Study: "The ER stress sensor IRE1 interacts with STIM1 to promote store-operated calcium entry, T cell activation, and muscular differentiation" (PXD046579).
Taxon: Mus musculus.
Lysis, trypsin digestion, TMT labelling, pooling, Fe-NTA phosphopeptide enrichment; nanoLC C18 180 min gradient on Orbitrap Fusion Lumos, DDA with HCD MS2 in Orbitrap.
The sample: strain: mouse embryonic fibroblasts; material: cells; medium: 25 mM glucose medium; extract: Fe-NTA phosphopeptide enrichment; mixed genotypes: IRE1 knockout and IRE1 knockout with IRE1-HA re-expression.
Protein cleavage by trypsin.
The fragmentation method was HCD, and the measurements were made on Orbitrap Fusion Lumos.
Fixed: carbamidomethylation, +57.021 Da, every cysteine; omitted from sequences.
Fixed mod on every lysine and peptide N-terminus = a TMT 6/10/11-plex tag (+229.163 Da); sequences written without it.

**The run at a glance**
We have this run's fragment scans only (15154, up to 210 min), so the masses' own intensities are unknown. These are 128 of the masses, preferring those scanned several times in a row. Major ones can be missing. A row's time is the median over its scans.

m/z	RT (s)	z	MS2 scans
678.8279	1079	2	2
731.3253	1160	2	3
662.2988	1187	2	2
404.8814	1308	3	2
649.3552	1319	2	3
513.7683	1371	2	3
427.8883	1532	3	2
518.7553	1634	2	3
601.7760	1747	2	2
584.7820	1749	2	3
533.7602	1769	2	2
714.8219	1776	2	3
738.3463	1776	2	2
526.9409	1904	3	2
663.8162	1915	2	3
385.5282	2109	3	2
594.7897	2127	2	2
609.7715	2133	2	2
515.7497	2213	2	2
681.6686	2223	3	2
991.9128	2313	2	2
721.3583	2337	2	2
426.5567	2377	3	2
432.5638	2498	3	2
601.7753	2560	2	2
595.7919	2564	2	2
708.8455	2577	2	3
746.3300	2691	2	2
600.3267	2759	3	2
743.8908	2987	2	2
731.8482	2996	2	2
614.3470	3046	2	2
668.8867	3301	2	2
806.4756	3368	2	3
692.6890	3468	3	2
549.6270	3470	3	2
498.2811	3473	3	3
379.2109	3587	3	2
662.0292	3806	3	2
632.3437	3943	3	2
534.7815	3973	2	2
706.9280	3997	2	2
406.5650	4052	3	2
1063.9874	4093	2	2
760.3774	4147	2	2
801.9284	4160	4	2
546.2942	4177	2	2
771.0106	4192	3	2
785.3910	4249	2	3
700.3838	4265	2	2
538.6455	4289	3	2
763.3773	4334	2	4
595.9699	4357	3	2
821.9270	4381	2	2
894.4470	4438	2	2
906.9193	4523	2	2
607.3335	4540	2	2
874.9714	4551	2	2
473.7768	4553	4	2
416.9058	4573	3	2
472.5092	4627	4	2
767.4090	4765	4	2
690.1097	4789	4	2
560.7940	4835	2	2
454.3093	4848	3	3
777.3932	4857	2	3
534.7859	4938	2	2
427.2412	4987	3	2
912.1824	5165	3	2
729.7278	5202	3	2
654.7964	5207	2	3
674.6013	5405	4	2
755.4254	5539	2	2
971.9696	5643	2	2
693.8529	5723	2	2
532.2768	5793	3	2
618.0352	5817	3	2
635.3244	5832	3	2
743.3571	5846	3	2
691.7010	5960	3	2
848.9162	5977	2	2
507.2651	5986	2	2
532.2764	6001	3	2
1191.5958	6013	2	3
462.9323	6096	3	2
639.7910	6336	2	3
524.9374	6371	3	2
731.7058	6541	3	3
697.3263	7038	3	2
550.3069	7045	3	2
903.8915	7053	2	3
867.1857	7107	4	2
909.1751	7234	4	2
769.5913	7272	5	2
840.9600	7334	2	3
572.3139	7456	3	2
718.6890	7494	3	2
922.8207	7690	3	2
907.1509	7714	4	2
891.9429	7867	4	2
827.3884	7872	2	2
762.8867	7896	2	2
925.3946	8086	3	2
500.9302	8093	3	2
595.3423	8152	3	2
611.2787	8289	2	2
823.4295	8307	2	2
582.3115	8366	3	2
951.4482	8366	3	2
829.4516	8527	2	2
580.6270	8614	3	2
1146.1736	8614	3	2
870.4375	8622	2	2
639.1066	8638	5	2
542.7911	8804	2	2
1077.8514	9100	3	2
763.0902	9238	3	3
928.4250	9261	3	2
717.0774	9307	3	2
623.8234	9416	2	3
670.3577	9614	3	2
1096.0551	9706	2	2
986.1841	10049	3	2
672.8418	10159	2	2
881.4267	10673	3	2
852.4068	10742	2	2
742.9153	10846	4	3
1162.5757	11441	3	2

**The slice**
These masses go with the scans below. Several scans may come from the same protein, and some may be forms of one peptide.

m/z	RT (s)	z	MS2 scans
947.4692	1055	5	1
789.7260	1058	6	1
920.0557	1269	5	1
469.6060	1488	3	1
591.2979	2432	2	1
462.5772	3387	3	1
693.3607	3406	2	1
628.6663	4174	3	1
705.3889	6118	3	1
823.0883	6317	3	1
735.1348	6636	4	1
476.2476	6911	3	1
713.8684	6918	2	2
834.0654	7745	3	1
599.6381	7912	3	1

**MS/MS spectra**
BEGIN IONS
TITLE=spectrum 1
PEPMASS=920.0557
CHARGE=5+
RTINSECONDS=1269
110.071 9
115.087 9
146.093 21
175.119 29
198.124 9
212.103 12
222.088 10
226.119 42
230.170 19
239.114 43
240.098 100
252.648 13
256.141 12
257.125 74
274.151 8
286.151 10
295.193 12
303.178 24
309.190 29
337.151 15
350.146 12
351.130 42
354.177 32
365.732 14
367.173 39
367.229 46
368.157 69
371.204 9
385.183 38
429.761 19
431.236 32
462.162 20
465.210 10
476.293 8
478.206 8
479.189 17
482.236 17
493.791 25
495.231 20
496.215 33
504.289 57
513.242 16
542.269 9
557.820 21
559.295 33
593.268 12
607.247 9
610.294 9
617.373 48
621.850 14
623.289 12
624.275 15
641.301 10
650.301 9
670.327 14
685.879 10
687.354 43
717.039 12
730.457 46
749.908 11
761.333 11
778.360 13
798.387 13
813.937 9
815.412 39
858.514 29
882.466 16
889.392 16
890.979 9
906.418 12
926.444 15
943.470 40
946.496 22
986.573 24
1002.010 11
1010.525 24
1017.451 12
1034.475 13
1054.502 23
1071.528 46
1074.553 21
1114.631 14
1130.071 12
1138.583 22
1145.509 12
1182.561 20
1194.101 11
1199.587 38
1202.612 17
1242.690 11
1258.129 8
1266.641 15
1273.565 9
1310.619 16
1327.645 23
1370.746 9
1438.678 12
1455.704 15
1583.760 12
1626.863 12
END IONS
What each peak is:
175.119 → y1
303.178 → y2
431.236 → y3
559.295 → y4
687.354 → y5
815.412 → y6
943.470 → y7
1071.528 → y8
367.229 → b1
1626.863 → b11
813.937 → b11 2+
286.151 → y2-NH3
542.269 → y4-NH3
670.327 → y5-NH3
798.387 → y6-NH3
926.444 → y7-NH3
1054.502 → y8-NH3
354.177 → int(QQP)
385.183 → int(QQQ)
482.236 → int(QQQP)
513.242 → int(QQQQ)
610.294 → int(PQQQQ)
110.071 → imm(H)
230.170 → whole tag
Best candidate: HLLQQQQQQQHQQQQQQQPQQQQQQHQQQQQQQR
How sure: 90%
From: TBC1 domain family member 5 (Tbc1d5, Q80XQ2)

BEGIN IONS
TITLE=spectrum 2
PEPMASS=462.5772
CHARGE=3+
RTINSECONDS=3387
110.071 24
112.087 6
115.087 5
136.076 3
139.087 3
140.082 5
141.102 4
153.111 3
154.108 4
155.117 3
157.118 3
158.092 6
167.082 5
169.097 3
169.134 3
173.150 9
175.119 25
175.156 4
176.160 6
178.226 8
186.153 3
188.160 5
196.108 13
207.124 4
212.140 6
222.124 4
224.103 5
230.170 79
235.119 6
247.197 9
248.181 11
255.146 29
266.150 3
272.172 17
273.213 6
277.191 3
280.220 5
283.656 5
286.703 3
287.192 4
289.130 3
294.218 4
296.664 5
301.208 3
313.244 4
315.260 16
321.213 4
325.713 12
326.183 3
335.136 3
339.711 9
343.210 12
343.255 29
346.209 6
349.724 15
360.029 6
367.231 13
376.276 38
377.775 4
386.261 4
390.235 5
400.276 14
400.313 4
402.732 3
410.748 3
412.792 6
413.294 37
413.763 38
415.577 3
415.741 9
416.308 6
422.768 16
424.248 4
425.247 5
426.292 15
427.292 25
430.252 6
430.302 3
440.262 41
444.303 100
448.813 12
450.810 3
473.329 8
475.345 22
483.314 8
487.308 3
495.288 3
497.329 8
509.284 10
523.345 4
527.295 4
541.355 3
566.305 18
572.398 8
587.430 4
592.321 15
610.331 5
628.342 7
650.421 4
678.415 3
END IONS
What each peak is:
175.119 → y1
272.172 → y2
343.210 → y3
440.262 → y4
527.295 → y5
343.255 → b1
444.303 → b2
541.355 → b3
678.415 → b4
339.711 → b4 2+
158.092 → y1-NH3
255.146 → y2-NH3
326.183 → y3-NH3
509.284 → y5-H2O
610.331 → y6-H3PO4
426.292 → b2-H2O
523.345 → b3-H2O
315.260 → a1
416.308 → a2
650.421 → a4
266.150 → int(PAP)
110.071 → imm(H)
112.087 → imm(R-NH3)
230.170 → whole tag
Best candidate: ITPHT(ph)SPAPR
How sure: 75%
Close rivals: ITPHTS(ph)PAPR, probability 20%
From: PAN2-PAN3 deadenylation complex subunit Pan3 (Pan3, Q640Q5)

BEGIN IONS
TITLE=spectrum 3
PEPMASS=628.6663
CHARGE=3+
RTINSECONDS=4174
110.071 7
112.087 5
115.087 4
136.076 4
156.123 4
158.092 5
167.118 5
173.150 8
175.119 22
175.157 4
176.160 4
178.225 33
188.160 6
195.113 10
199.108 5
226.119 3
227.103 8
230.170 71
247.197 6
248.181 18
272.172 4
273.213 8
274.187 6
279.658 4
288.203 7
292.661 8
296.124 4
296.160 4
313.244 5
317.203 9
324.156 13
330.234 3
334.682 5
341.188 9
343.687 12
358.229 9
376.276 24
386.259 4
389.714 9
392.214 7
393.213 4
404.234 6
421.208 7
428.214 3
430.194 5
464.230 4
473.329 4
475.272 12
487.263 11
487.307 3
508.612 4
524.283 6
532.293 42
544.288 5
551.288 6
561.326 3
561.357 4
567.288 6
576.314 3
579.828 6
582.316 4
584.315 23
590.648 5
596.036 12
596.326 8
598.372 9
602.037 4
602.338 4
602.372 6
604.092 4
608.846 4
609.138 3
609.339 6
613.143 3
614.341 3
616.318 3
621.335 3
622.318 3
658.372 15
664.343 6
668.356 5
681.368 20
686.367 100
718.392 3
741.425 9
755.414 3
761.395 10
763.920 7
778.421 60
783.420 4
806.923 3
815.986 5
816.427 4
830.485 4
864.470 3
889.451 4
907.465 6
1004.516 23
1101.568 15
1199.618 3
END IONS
What each peak is:
175.119 → y1
487.263 → y4
584.315 → y5
292.661 → y5 2+
681.368 → y6
341.188 → y6 2+
778.421 → y7
389.714 → y7 2+
907.465 → y8
1004.516 → y9
1101.568 → y10
551.288 → y10 2+
317.203 → b1
404.234 → b2
475.272 → b3
532.293 → b4
686.367 → b6
783.420 → b7
158.092 → y1-NH3
567.288 → y5-NH3
664.343 → y6-NH3
761.395 → y7-NH3
889.451 → y8-H2O
668.356 → b6-H2O
658.372 → a6
167.118 → int(PP-CO)
195.113 → int(PP)
199.108 → int(PE-CO)
226.119 → int(AGP)
227.103 → int(PE)
324.156 → int(PPE)
421.208 → int(PPPE)
112.087 → imm(R-NH3)
230.170 → whole tag
Best candidate: SSAGPGPPPEPPPPSQR
How sure: 99%
From: Zinc finger protein 219 (Znf219, Q6IQX8)

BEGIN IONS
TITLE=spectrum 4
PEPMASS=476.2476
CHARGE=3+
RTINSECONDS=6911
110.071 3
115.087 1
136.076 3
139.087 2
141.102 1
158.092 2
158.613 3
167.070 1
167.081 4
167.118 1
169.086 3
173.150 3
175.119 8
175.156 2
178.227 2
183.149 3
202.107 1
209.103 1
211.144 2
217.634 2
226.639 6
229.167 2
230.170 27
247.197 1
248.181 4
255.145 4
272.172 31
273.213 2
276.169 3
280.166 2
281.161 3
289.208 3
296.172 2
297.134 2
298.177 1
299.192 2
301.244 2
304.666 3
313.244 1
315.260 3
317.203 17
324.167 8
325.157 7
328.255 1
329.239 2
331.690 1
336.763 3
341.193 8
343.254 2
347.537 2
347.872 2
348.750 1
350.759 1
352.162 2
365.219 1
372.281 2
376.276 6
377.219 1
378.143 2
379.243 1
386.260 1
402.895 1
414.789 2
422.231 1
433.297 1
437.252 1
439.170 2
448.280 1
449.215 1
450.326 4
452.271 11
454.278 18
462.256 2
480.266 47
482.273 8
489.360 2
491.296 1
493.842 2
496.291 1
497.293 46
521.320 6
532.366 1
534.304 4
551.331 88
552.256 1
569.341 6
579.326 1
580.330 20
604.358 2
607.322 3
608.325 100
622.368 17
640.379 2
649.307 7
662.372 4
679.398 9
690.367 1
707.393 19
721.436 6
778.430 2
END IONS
What each peak is:
175.119 → y1
272.172 → y2
439.170 → y3
552.256 → y4
649.307 → y5
325.157 → y5 2+
317.203 → b1
480.266 → b2
608.325 → b3
707.393 → b4
778.430 → b5
158.092 → y1-NH3
255.145 → y2-NH3
341.193 → y3-H3PO4
454.278 → y4-H3PO4
551.331 → y5-H3PO4
276.169 → y5-H3PO4 2+
622.368 → y6-H3PO4
352.162 → y6-NH3 2+
721.436 → y7-H3PO4
462.256 → b2-H2O
690.367 → b4-NH3
289.208 → a1
452.271 → a2
580.330 → a3
679.398 → a4
183.149 → int(PL-CO)
211.144 → int(PL)
378.143 → int(PLS(ph))
136.076 → imm(Y)
230.170 → whole tag
Best candidate: SYQVAPLS(ph)PR
How sure: 99%
From: Disks large-associated protein 5 (Dlgap5, Q8K4R9)

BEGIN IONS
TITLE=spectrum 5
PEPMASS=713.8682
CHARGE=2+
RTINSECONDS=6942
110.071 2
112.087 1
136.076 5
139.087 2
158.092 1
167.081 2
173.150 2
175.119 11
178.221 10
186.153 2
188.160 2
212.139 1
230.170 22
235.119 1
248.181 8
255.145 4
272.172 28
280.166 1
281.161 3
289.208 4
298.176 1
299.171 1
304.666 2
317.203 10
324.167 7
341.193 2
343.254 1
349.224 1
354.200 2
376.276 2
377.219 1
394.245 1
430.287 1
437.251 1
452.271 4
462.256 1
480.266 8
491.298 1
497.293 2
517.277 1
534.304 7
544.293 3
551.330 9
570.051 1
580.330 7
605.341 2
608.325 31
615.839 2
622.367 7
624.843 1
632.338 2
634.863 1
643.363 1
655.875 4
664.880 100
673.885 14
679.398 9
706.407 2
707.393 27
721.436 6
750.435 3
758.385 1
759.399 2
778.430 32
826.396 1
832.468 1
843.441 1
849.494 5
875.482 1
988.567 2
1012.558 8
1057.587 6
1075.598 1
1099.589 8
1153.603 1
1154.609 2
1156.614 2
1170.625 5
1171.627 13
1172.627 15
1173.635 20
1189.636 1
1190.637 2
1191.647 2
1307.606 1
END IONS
The same neutral mass as scan 4, at another charge. The peaks in common include that scan's b1, b2, b3, b4, b5, y1 and y2.
What each peak is:
175.119 → y1
272.172 → y2
317.203 → b1
480.266 → b2
608.325 → b3
707.393 → b4
778.430 → b5
875.482 → b6
988.567 → b7
158.092 → y1-NH3
255.145 → y2-NH3
341.193 → y3-H3PO4
551.330 → y5-H3PO4
622.367 → y6-H3PO4
721.436 → y7-H3PO4
849.494 → y8-H3PO4
1012.558 → y9-H3PO4
462.256 → b2-H2O
1057.587 → b8-H3PO4
289.208 → a1
452.271 → a2
580.330 → a3
679.398 → a4
750.435 → a5
664.880 → p-H3PO4 2+
299.171 → int(QVA)
112.087 → imm(R-NH3)
136.076 → imm(Y)
230.170 → whole tag
Best candidate: SYQVAPLS(ph)PR
How sure: 99%
From: Disks large-associated protein 5 (Dlgap5, Q8K4R9)

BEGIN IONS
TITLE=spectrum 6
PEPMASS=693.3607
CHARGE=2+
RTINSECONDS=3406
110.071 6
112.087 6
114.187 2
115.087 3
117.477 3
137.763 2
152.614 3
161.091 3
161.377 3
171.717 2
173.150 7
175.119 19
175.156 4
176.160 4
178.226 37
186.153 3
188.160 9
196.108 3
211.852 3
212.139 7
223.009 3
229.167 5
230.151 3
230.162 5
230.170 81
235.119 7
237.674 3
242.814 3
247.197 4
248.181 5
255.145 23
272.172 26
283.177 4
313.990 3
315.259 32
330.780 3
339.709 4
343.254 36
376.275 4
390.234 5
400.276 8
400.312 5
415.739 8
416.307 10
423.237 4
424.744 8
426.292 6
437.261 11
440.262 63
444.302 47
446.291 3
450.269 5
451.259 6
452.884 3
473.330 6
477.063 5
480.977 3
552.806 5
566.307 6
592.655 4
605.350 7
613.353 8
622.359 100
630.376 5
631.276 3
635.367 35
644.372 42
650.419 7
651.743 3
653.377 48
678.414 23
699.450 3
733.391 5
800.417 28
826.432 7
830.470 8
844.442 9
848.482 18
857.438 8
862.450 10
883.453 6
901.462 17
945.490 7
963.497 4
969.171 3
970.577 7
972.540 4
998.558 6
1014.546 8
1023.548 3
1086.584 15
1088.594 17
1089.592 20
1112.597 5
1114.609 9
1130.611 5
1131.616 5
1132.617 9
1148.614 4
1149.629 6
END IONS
What each peak is:
175.119 → y1
272.172 → y2
440.262 → y4
343.254 → b1
444.302 → b2
678.414 → b4
390.234 → b5 2+
255.145 → y2-NH3
423.237 → y4-NH3
844.442 → y8-H3PO4
945.490 → y9-H3PO4
426.292 → b2-H2O
848.482 → b6-H3PO4
424.744 → b6-H3PO4 2+
315.259 → a1
416.307 → a2
650.419 → a4
644.372 → p-H3PO4 2+
110.071 → imm(H)
112.087 → imm(R-NH3)
230.170 → whole tag
Best candidate: ITPHTS(ph)PAPR
How sure: 70%
Close rivals: ITPHT(ph)SPAPR, probability 30%
From: PAN2-PAN3 deadenylation complex subunit Pan3 (Pan3, Q640Q5)

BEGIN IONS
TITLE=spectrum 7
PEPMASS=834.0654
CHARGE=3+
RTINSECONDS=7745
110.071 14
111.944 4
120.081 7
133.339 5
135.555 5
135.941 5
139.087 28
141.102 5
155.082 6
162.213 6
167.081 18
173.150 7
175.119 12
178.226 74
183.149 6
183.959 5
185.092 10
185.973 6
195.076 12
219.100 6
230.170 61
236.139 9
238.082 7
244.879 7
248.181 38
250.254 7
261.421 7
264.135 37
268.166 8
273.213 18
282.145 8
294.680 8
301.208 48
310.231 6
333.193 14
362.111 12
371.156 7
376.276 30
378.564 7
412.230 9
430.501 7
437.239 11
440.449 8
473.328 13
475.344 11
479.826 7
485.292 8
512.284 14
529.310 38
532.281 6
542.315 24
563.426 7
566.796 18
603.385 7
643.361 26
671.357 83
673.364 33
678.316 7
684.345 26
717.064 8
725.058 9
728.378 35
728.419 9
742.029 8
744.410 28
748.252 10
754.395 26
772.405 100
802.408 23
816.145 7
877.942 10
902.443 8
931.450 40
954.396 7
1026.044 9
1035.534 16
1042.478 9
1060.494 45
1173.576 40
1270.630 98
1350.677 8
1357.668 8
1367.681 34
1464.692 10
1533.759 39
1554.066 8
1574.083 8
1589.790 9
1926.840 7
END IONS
What each peak is:
175.119 → y1
529.310 → y5
673.364 → y7
802.408 → y8
931.450 → y9
1060.494 → y10
1173.576 → y11
1270.630 → y12
1367.681 → y13
684.345 → y13 2+
301.208 → b1
485.292 → b3
542.315 → b4
671.357 → b5
772.405 → b6
512.284 → y5-NH3
1042.478 → y10-H2O
1533.759 → y15-H3PO4
754.395 → b6-H2O
1035.534 → b9-H3PO4
273.213 → a1
643.361 → a5
744.410 → a6
155.082 → int(PG)
167.081 → int(PS-H2O)
185.092 → int(PS)
268.166 → int(PGL)
362.111 → int(PPS(ph))
371.156 → int(PSGE)
437.239 → int(PPLE)
230.170 → whole tag
Best candidate: APSGETPPS(ph)PPLEEEGSPGLSR
How sure: 98%
From: Zinc finger protein 219 (Znf219, Q6IQX8)

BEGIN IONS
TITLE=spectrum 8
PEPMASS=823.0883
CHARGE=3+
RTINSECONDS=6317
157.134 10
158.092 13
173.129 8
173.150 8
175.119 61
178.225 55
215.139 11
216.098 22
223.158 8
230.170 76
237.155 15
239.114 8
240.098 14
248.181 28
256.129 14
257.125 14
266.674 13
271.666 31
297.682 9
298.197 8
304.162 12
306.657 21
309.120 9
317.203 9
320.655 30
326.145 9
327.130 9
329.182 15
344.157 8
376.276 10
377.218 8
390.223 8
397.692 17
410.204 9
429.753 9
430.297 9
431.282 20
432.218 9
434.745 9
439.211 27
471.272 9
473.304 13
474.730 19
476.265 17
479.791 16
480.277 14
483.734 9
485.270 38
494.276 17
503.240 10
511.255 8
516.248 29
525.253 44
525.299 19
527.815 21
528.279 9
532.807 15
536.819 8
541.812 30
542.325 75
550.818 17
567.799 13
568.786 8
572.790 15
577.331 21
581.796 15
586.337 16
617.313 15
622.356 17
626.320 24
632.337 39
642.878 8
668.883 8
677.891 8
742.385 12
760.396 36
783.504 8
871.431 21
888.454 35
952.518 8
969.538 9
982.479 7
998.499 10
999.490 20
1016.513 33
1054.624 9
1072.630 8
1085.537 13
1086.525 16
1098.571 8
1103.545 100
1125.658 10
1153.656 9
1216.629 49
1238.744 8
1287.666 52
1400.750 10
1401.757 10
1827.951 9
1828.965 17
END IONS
What each peak is:
175.119 → y1
304.162 → y2
432.218 → y3
632.337 → y5
760.396 → y6
888.454 → y7
1016.513 → y8
1103.545 → y9
1216.629 → y10
1287.666 → y11
1400.750 → y12
1827.951 → y17
317.203 → b1
473.304 → b2
237.155 → b2 2+
320.655 → b3 2+
397.692 → b5 2+
483.734 → b7 2+
626.320 → b10 2+
158.092 → y1-NH3
528.279 → y4-NH3
742.385 → y6-H2O
871.431 → y7-NH3
998.499 → y8-H2O
999.490 → y8-NH3
1085.537 → y9-H2O
1086.525 → y9-NH3
542.325 → b3-H3PO4
271.666 → b3-H3PO4 2+
439.211 → b6-H2O 2+
434.745 → b7-H3PO4 2+
474.730 → b7-H2O 2+
969.538 → b8-H3PO4
485.270 → b8-H3PO4 2+
525.253 → b8-H2O 2+
541.812 → b9-H3PO4 2+
581.796 → b9-H2O 2+
1153.656 → b10-H3PO4
577.331 → b10-H3PO4 2+
617.313 → b10-H2O 2+
215.139 → int(TL)
216.098 → int(SQ)
256.129 → int(PGT)
257.125 → int(QQ)
326.145 → int(SQQ-H2O)
329.182 → int(LSQ)
344.157 → int(SQQ)
230.170 → whole tag
1401.757 → y12 isotope
1828.965 → y17 isotope
Best candidate: SRS(ph)PGTATLALSQQQSLQER
How sure: 99%
From: Splicing factor Cactin (Cactin, Q9CS00)

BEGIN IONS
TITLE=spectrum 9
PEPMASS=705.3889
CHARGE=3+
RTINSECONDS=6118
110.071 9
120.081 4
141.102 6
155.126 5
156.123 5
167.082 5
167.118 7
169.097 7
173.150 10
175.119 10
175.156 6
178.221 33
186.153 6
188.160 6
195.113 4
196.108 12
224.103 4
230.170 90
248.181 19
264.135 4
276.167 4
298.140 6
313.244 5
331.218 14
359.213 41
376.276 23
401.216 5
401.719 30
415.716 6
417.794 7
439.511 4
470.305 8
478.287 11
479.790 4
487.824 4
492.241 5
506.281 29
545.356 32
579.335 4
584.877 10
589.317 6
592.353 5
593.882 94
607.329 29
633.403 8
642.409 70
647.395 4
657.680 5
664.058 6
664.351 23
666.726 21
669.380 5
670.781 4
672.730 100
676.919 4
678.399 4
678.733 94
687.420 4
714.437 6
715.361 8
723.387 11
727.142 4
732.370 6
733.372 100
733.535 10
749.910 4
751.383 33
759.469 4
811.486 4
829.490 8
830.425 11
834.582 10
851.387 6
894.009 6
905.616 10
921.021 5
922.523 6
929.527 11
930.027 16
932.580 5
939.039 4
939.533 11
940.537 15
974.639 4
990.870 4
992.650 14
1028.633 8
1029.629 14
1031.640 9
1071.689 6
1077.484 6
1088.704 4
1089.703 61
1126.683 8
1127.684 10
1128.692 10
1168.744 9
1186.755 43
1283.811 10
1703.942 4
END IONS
What each peak is:
376.276 → y1
733.535 → y2
834.582 → y3
417.794 → y3 2+
905.616 → y4
992.650 → y5
1089.703 → y6
545.356 → y6 2+
1186.755 → y7
593.882 → y7 2+
1283.811 → y8
642.409 → y8 2+
359.213 → b1
506.281 → b2
607.329 → b3
664.351 → b4
974.639 → y5-H2O
487.824 → y5-H2O 2+
1071.689 → y6-H2O
1168.744 → y7-H2O
584.877 → y7-H2O 2+
633.403 → y8-H2O 2+
676.919 → y9-H3PO4 2+
829.490 → y12-H3PO4 2+
589.317 → b3-H2O
733.372 → b5-H3PO4
830.425 → b6-H3PO4
331.218 → a1
478.287 → a2
579.335 → a3
672.730 → p-H3PO4 3+
167.118 → int(PP-CO)
195.113 → int(PP)
714.437 → int(PSATK)
811.486 → int(PPSATK)
120.081 → imm(F)
230.170 → whole tag
Best candidate: EFTGS(ph)PPPSATKK
How sure: 99%
From: TBC1 domain family member 5 (Tbc1d5, Q80XQ2)

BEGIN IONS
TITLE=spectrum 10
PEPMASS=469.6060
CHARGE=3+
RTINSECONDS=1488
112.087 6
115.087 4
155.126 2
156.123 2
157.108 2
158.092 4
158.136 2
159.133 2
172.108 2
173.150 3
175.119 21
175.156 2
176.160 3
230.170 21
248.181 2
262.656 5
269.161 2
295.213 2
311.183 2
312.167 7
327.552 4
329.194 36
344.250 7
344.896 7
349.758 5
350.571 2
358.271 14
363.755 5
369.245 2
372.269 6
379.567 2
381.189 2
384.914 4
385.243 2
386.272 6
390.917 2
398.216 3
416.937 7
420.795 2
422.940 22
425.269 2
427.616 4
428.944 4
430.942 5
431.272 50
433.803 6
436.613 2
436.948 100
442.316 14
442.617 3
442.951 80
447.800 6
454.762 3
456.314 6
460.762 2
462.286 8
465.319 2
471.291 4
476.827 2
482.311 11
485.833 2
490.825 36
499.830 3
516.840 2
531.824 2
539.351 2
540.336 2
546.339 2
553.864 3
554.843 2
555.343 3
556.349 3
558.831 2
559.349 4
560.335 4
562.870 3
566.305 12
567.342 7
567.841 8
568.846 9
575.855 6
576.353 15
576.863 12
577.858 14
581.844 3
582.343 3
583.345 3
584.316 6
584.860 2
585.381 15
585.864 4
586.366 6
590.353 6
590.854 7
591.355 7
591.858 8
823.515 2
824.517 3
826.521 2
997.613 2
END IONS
What each peak is:
175.119 → y1
329.194 → y3
386.272 → b1
372.269 → b2 2+
420.795 → b3 2+
456.314 → b4 2+
157.108 → y1-H2O
158.092 → y1-NH3
311.183 → y3-H2O
312.167 → y3-NH3
398.216 → y4-H3PO4
566.305 → y6-H3PO4
462.286 → y7-H3PO4 2+
363.755 → b2-NH3 2+
447.800 → b4-NH3 2+
490.825 → b5-H3PO4 2+
539.351 → b6-H3PO4 2+
436.948 → p-H3PO4 3+
112.087 → imm(R-NH3)
230.170 → whole tag
Best candidate: RKPAS(ph)PGR
How sure: 99%
From: Zinc finger protein 219 (Znf219, Q6IQX8)

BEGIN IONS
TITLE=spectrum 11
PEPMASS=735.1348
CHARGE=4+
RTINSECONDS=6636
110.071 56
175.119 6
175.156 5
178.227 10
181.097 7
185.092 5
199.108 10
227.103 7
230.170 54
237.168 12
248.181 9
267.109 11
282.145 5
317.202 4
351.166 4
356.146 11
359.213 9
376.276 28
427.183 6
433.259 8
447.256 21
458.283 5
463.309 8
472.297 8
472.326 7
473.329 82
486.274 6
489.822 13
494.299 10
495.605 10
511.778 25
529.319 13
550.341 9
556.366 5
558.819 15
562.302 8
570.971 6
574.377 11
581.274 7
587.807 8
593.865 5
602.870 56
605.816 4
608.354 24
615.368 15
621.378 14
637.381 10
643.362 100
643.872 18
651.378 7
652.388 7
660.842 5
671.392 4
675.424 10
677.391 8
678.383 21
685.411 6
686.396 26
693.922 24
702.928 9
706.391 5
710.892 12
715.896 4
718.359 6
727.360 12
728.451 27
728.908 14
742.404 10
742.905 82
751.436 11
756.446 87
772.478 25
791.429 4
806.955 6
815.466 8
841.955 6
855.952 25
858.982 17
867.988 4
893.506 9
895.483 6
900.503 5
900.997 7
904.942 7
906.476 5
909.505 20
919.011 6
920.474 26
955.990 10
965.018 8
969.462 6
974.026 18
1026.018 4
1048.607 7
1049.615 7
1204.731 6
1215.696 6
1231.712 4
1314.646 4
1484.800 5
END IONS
What each peak is:
376.276 → y1
463.309 → y2
550.341 → y3
621.378 → y4
489.822 → y5 2+
1204.731 → y7
602.870 → y7 2+
742.905 → y9 2+
495.605 → y9 3+
359.213 → b1
472.297 → b2
529.319 → b3
643.362 → b4
756.446 → b5
893.506 → b6
447.256 → b6 2+
511.778 → b7 2+
562.302 → b8 2+
605.816 → b9 2+
727.360 → b11 2+
593.865 → y7-H2O 2+
637.381 → y8-H3PO4 2+
693.922 → y9-H3PO4 2+
751.436 → y10-H3PO4 2+
815.466 → y11-H3PO4 2+
858.982 → y12-H3PO4 2+
909.505 → y13-H3PO4 2+
974.026 → y14-H3PO4 2+
660.842 → b10-H2O 2+
718.359 → b11-H2O 2+
615.368 → a4
728.451 → a5
199.108 → int(PE-CO)
227.103 → int(PE)
267.109 → int(HE)
110.071 → imm(H)
230.170 → whole tag
Best candidate: ELGNIHETSQDLS(ph)PEKASSK
How sure: 99%
From: Disks large-associated protein 5 (Dlgap5, Q8K4R9)

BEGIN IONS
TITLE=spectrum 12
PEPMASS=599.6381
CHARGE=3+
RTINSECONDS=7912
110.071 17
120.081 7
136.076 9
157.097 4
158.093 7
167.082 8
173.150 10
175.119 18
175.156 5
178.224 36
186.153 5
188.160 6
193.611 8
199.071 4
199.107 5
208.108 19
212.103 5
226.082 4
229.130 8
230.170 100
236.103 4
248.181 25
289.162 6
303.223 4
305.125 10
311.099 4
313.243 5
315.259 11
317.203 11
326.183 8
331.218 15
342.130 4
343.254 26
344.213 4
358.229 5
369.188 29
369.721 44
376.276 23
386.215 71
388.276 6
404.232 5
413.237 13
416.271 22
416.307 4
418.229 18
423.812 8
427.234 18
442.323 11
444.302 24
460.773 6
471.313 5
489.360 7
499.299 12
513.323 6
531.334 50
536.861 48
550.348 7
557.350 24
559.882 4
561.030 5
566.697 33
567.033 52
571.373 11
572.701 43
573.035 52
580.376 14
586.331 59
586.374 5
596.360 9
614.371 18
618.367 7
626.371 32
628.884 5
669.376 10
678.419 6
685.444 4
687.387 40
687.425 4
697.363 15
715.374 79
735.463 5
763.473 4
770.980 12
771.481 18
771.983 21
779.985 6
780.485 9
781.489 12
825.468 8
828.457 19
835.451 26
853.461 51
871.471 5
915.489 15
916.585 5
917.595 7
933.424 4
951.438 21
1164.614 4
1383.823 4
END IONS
What each peak is:
175.119 → y1
289.162 → y3
386.215 → y4
193.611 → y4 2+
499.299 → y5
586.331 → y6
715.374 → y7
828.457 → y8
915.489 → y9
331.218 → b1
444.302 → b2
531.334 → b3
618.367 → b4
158.093 → y1-NH3
369.188 → y4-NH3
697.363 → y7-H2O
513.323 → b3-H2O
687.387 → b5-H3PO4
871.471 → b7-H3PO4
951.438 → b7-H2O
303.223 → a1
416.307 → a2
212.103 → int(PGG)
230.170 → whole tag
Best candidate: TISSS(ph)PSIESLPGGR
How sure: 98%
From: TBC1 domain family member 5 (Tbc1d5, Q80XQ2)

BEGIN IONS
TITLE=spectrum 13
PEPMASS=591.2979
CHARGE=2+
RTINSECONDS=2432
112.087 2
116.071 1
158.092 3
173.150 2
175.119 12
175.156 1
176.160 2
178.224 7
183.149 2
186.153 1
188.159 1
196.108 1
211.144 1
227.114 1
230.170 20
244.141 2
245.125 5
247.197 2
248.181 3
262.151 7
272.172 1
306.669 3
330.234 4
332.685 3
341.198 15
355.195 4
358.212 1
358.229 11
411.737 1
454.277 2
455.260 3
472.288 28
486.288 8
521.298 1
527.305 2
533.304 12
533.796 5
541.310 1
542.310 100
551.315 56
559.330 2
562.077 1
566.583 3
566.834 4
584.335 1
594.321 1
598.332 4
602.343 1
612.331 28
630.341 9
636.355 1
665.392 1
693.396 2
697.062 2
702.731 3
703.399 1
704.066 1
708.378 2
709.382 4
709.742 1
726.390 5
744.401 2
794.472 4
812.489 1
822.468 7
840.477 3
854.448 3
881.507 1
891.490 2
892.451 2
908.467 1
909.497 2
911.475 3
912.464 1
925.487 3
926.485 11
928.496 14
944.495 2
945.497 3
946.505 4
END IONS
What each peak is:
175.119 → y1
262.151 → y2
472.288 → y4
358.229 → b1
486.288 → b2
158.092 → y1-NH3
244.141 → y2-H2O
245.125 → y2-NH3
358.212 → y3-NH3
454.277 → y4-H2O
455.260 → y4-NH3
541.310 → y5-H3PO4
598.332 → y6-H3PO4
726.390 → y7-H3PO4
612.331 → b4-H3PO4
709.382 → b5-H3PO4
822.468 → b6-H3PO4
909.497 → b7-H3PO4
330.234 → a1
542.310 → p-H3PO4 2+
183.149 → int(PL-CO)
211.144 → int(PL)
112.087 → imm(R-NH3)
230.170 → whole tag
Best candidate: QQGS(ph)PLSR
How sure: 99%
From: ARF GTPase-activating protein GIT2 (Git2, Q9JLQ2)

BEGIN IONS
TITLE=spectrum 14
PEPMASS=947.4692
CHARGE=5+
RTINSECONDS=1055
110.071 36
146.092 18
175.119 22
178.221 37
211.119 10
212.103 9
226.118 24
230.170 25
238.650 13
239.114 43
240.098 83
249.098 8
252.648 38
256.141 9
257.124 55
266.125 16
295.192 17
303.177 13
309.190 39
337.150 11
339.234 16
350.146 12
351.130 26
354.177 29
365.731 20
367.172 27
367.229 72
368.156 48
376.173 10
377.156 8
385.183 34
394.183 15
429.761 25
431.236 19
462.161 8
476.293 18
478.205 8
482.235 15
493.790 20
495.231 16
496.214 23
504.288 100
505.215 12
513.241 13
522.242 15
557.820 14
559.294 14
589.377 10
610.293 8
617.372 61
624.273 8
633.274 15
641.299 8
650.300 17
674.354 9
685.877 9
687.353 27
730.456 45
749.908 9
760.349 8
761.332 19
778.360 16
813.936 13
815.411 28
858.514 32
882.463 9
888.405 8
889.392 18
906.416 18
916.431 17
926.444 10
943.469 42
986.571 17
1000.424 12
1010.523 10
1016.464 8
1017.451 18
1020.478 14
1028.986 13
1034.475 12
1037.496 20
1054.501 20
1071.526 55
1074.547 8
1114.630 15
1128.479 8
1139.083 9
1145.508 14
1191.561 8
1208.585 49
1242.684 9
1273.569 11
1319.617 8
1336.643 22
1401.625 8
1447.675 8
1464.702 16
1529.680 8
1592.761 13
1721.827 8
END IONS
Compared with scan 1, the neutral mass is about 137.07 Da heavier. Shared peaks include scan 1's y1, y2, y3, y4, y5, y6, y7 and y8. Shifted by that mass, divided by the ion's charge: that scan's b11 2+ to 882.463 (b12 2+ here).
What each peak is:
175.119 → y1
303.177 → y2
431.236 → y3
559.294 → y4
687.353 → y5
815.411 → y6
943.469 → y7
1071.526 → y8
1208.585 → y9
1336.643 → y10
1464.702 → y11
1592.761 → y12
1037.496 → y16 2+
367.229 → b1
504.288 → b2
252.648 → b2 2+
617.372 → b3
309.190 → b3 2+
730.456 → b4
365.731 → b4 2+
858.514 → b5
429.761 → b5 2+
986.571 → b6
493.790 → b6 2+
1114.630 → b7
557.820 → b7 2+
1242.684 → b8
685.877 → b9 2+
749.908 → b10 2+
813.936 → b11 2+
882.463 → b12 2+
1010.523 → b14 2+
1074.547 → b15 2+
926.444 → y7-NH3
1054.501 → y8-NH3
1191.561 → y9-NH3
1319.617 → y10-NH3
1447.675 → y11-NH3
916.431 → y14-NH3 2+
1028.986 → y16-NH3 2+
339.234 → a1
476.293 → a2
589.377 → a3
226.118 → int(QP)
257.124 → int(QQ)
266.125 → int(QH)
354.177 → int(QQP)
385.183 → int(QQQ)
394.183 → int(QQH)
482.235 → int(QQQP)
513.241 → int(QQQQ)
522.242 → int(QQQH)
610.293 → int(PQQQQ)
110.071 → imm(H)
230.170 → whole tag
Best candidate: HHLLQQQQQQQHQQQQQQQPQQQQQQHQQQQQQQR
How sure: 99%
From: TBC1 domain family member 5 (Tbc1d5, Q80XQ2)

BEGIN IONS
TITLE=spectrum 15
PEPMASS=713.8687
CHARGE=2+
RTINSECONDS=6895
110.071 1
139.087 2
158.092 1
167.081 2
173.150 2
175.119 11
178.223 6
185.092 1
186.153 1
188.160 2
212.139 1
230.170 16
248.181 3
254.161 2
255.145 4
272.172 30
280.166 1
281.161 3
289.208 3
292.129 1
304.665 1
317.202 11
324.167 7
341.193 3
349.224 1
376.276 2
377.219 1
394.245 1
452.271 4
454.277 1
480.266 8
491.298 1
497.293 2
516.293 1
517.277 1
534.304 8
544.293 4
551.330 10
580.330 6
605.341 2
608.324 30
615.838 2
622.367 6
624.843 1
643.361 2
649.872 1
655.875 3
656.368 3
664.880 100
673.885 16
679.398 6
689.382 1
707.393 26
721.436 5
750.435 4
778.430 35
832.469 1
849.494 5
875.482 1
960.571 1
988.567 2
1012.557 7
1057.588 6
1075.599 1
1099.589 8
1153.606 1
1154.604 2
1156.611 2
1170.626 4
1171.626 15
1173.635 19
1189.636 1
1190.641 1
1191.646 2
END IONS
Same precursor as scan 5. Shared peaks include scan 5's b2, b3, b4, b5, b6, b7, y1 and y2.
What each peak is:
175.119 → y1
272.172 → y2
317.202 → b1
480.266 → b2
608.324 → b3
707.393 → b4
778.430 → b5
875.482 → b6
988.567 → b7
158.092 → y1-NH3
254.161 → y2-H2O
255.145 → y2-NH3
341.193 → y3-H3PO4
454.277 → y4-H3PO4
551.330 → y5-H3PO4
622.367 → y6-H3PO4
721.436 → y7-H3PO4
849.494 → y8-H3PO4
1012.557 → y9-H3PO4
689.382 → b4-H2O
1057.588 → b8-H3PO4
289.208 → a1
452.271 → a2
580.330 → a3
679.398 → a4
750.435 → a5
960.571 → a7
664.880 → p-H3PO4 2+
292.129 → int(YQ)
230.170 → whole tag
Best candidate: SYQVAPLS(ph)PR
How sure: 99%
From: Disks large-associated protein 5 (Dlgap5, Q8K4R9)

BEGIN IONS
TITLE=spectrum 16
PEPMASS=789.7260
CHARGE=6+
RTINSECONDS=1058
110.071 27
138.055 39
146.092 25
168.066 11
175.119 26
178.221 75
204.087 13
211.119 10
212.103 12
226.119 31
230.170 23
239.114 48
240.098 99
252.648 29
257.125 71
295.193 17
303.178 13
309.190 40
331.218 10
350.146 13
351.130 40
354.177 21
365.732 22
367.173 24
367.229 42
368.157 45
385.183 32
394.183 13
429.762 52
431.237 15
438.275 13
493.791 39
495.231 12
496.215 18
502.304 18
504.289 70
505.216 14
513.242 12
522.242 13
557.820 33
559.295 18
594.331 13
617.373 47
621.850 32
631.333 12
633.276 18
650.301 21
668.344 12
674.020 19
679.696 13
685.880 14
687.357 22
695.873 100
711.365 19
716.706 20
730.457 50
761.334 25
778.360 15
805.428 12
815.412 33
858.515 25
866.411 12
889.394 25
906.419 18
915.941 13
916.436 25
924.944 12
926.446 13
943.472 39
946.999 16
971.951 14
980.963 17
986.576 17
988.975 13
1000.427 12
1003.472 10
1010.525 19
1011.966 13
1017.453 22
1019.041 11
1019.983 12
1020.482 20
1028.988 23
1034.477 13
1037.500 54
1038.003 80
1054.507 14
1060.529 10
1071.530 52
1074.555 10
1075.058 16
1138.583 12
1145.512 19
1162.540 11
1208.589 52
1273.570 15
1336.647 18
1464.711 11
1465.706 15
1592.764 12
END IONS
Same neutral mass as scan 14, in a different charge state and at about the same time. Recurring here: scan 14's y6, y7, y8, y9, y10, y11, y12 and y16 2+.
What each peak is:
175.119 → y1
303.178 → y2
431.237 → y3
559.295 → y4
687.357 → y5
815.412 → y6
943.472 → y7
1071.530 → y8
1208.589 → y9
1336.647 → y10
1464.711 → y11
1592.764 → y12
924.944 → y14 2+
988.975 → y15 2+
1037.500 → y16 2+
367.229 → b1
504.289 → b2
252.648 → b2 2+
617.373 → b3
309.190 → b3 2+
730.457 → b4
365.732 → b4 2+
858.515 → b5
429.762 → b5 2+
986.576 → b6
493.791 → b6 2+
557.820 → b7 2+
621.850 → b8 2+
685.880 → b9 2+
631.333 → b13 3+
1010.525 → b14 2+
674.020 → b14 3+
1074.555 → b15 2+
716.706 → b15 3+
1138.583 → b16 2+
926.446 → y7-NH3
1054.507 → y8-NH3
916.436 → y14-NH3 2+
1028.988 → y16-NH3 2+
805.428 → b11-NH3 2+
226.119 → int(QP)
257.125 → int(QQ)
354.177 → int(QQP)
385.183 → int(QQQ)
394.183 → int(QQH)
513.242 → int(QQQQ)
522.242 → int(QQQH)
110.071 → imm(H)
230.170 → whole tag
1038.003 → y16 2+ isotope
1075.058 → b15 2+ isotope
1465.706 → y11 isotope
Best candidate: HHLLQQQQQQQHQQQQQQQPQQQQQQHQQQQQQQR
How sure: 99%
From: TBC1 domain family member 5 (Tbc1d5, Q80XQ2)

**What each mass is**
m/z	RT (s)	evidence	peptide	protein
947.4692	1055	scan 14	HHLLQQQQQQQHQQQQQQQPQQQQQQHQQQQQQQR	Tbc1d5
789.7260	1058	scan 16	HHLLQQQQQQQHQQQQQQQPQQQQQQHQQQQQQQR	Tbc1d5
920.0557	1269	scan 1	HLLQQQQQQQHQQQQQQQPQQQQQQHQQQQQQQR	Tbc1d5
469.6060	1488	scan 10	RKPAS(ph)PGR	Znf219
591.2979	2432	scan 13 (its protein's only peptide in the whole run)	QQGS(ph)PLSR	Git2 (rests on one peptide)
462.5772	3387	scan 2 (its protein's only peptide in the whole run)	ITPHT(ph)SPAPR (site uncertain)	Pan3 (rests on one peptide)
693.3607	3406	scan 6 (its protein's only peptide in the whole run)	ITPHTS(ph)PAPR (site uncertain)	Pan3 (rests on one peptide)
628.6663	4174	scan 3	SSAGPGPPPEPPPPSQR	Znf219
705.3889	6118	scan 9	EFTGS(ph)PPPSATKK	Tbc1d5
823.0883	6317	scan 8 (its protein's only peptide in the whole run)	SRS(ph)PGTATLALSQQQSLQER	Cactin (rests on one peptide)
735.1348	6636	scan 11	ELGNIHETSQDLS(ph)PEKASSK	Dlgap5
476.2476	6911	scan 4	SYQVAPLS(ph)PR	Dlgap5
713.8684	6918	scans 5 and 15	SYQVAPLS(ph)PR	Dlgap5
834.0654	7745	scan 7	APSGETPPS(ph)PPLEEEGSPGLSR	Znf219
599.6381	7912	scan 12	TISSS(ph)PSIESLPGGR	Tbc1d5

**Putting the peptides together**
- Scans 1, 9, 12, 14 and 16: 4 peptides of TBC1 domain family member 5 (Tbc1d5, Q80XQ2). These scans cover residues 506-540 and 559-586 of its 815 residues.
- Scans 3, 7 and 10: 3 peptides of Zinc finger protein 219 (Znf219, Q6IQX8). These scans cover residues 557-573, 611-618 and 694-715 of its 726 residues.
- Scans 4, 5, 11 and 15: 2 peptides of Disks large-associated protein 5 (Dlgap5, Q8K4R9). These scans cover residues 58-77 and 321-330 of its 808 residues.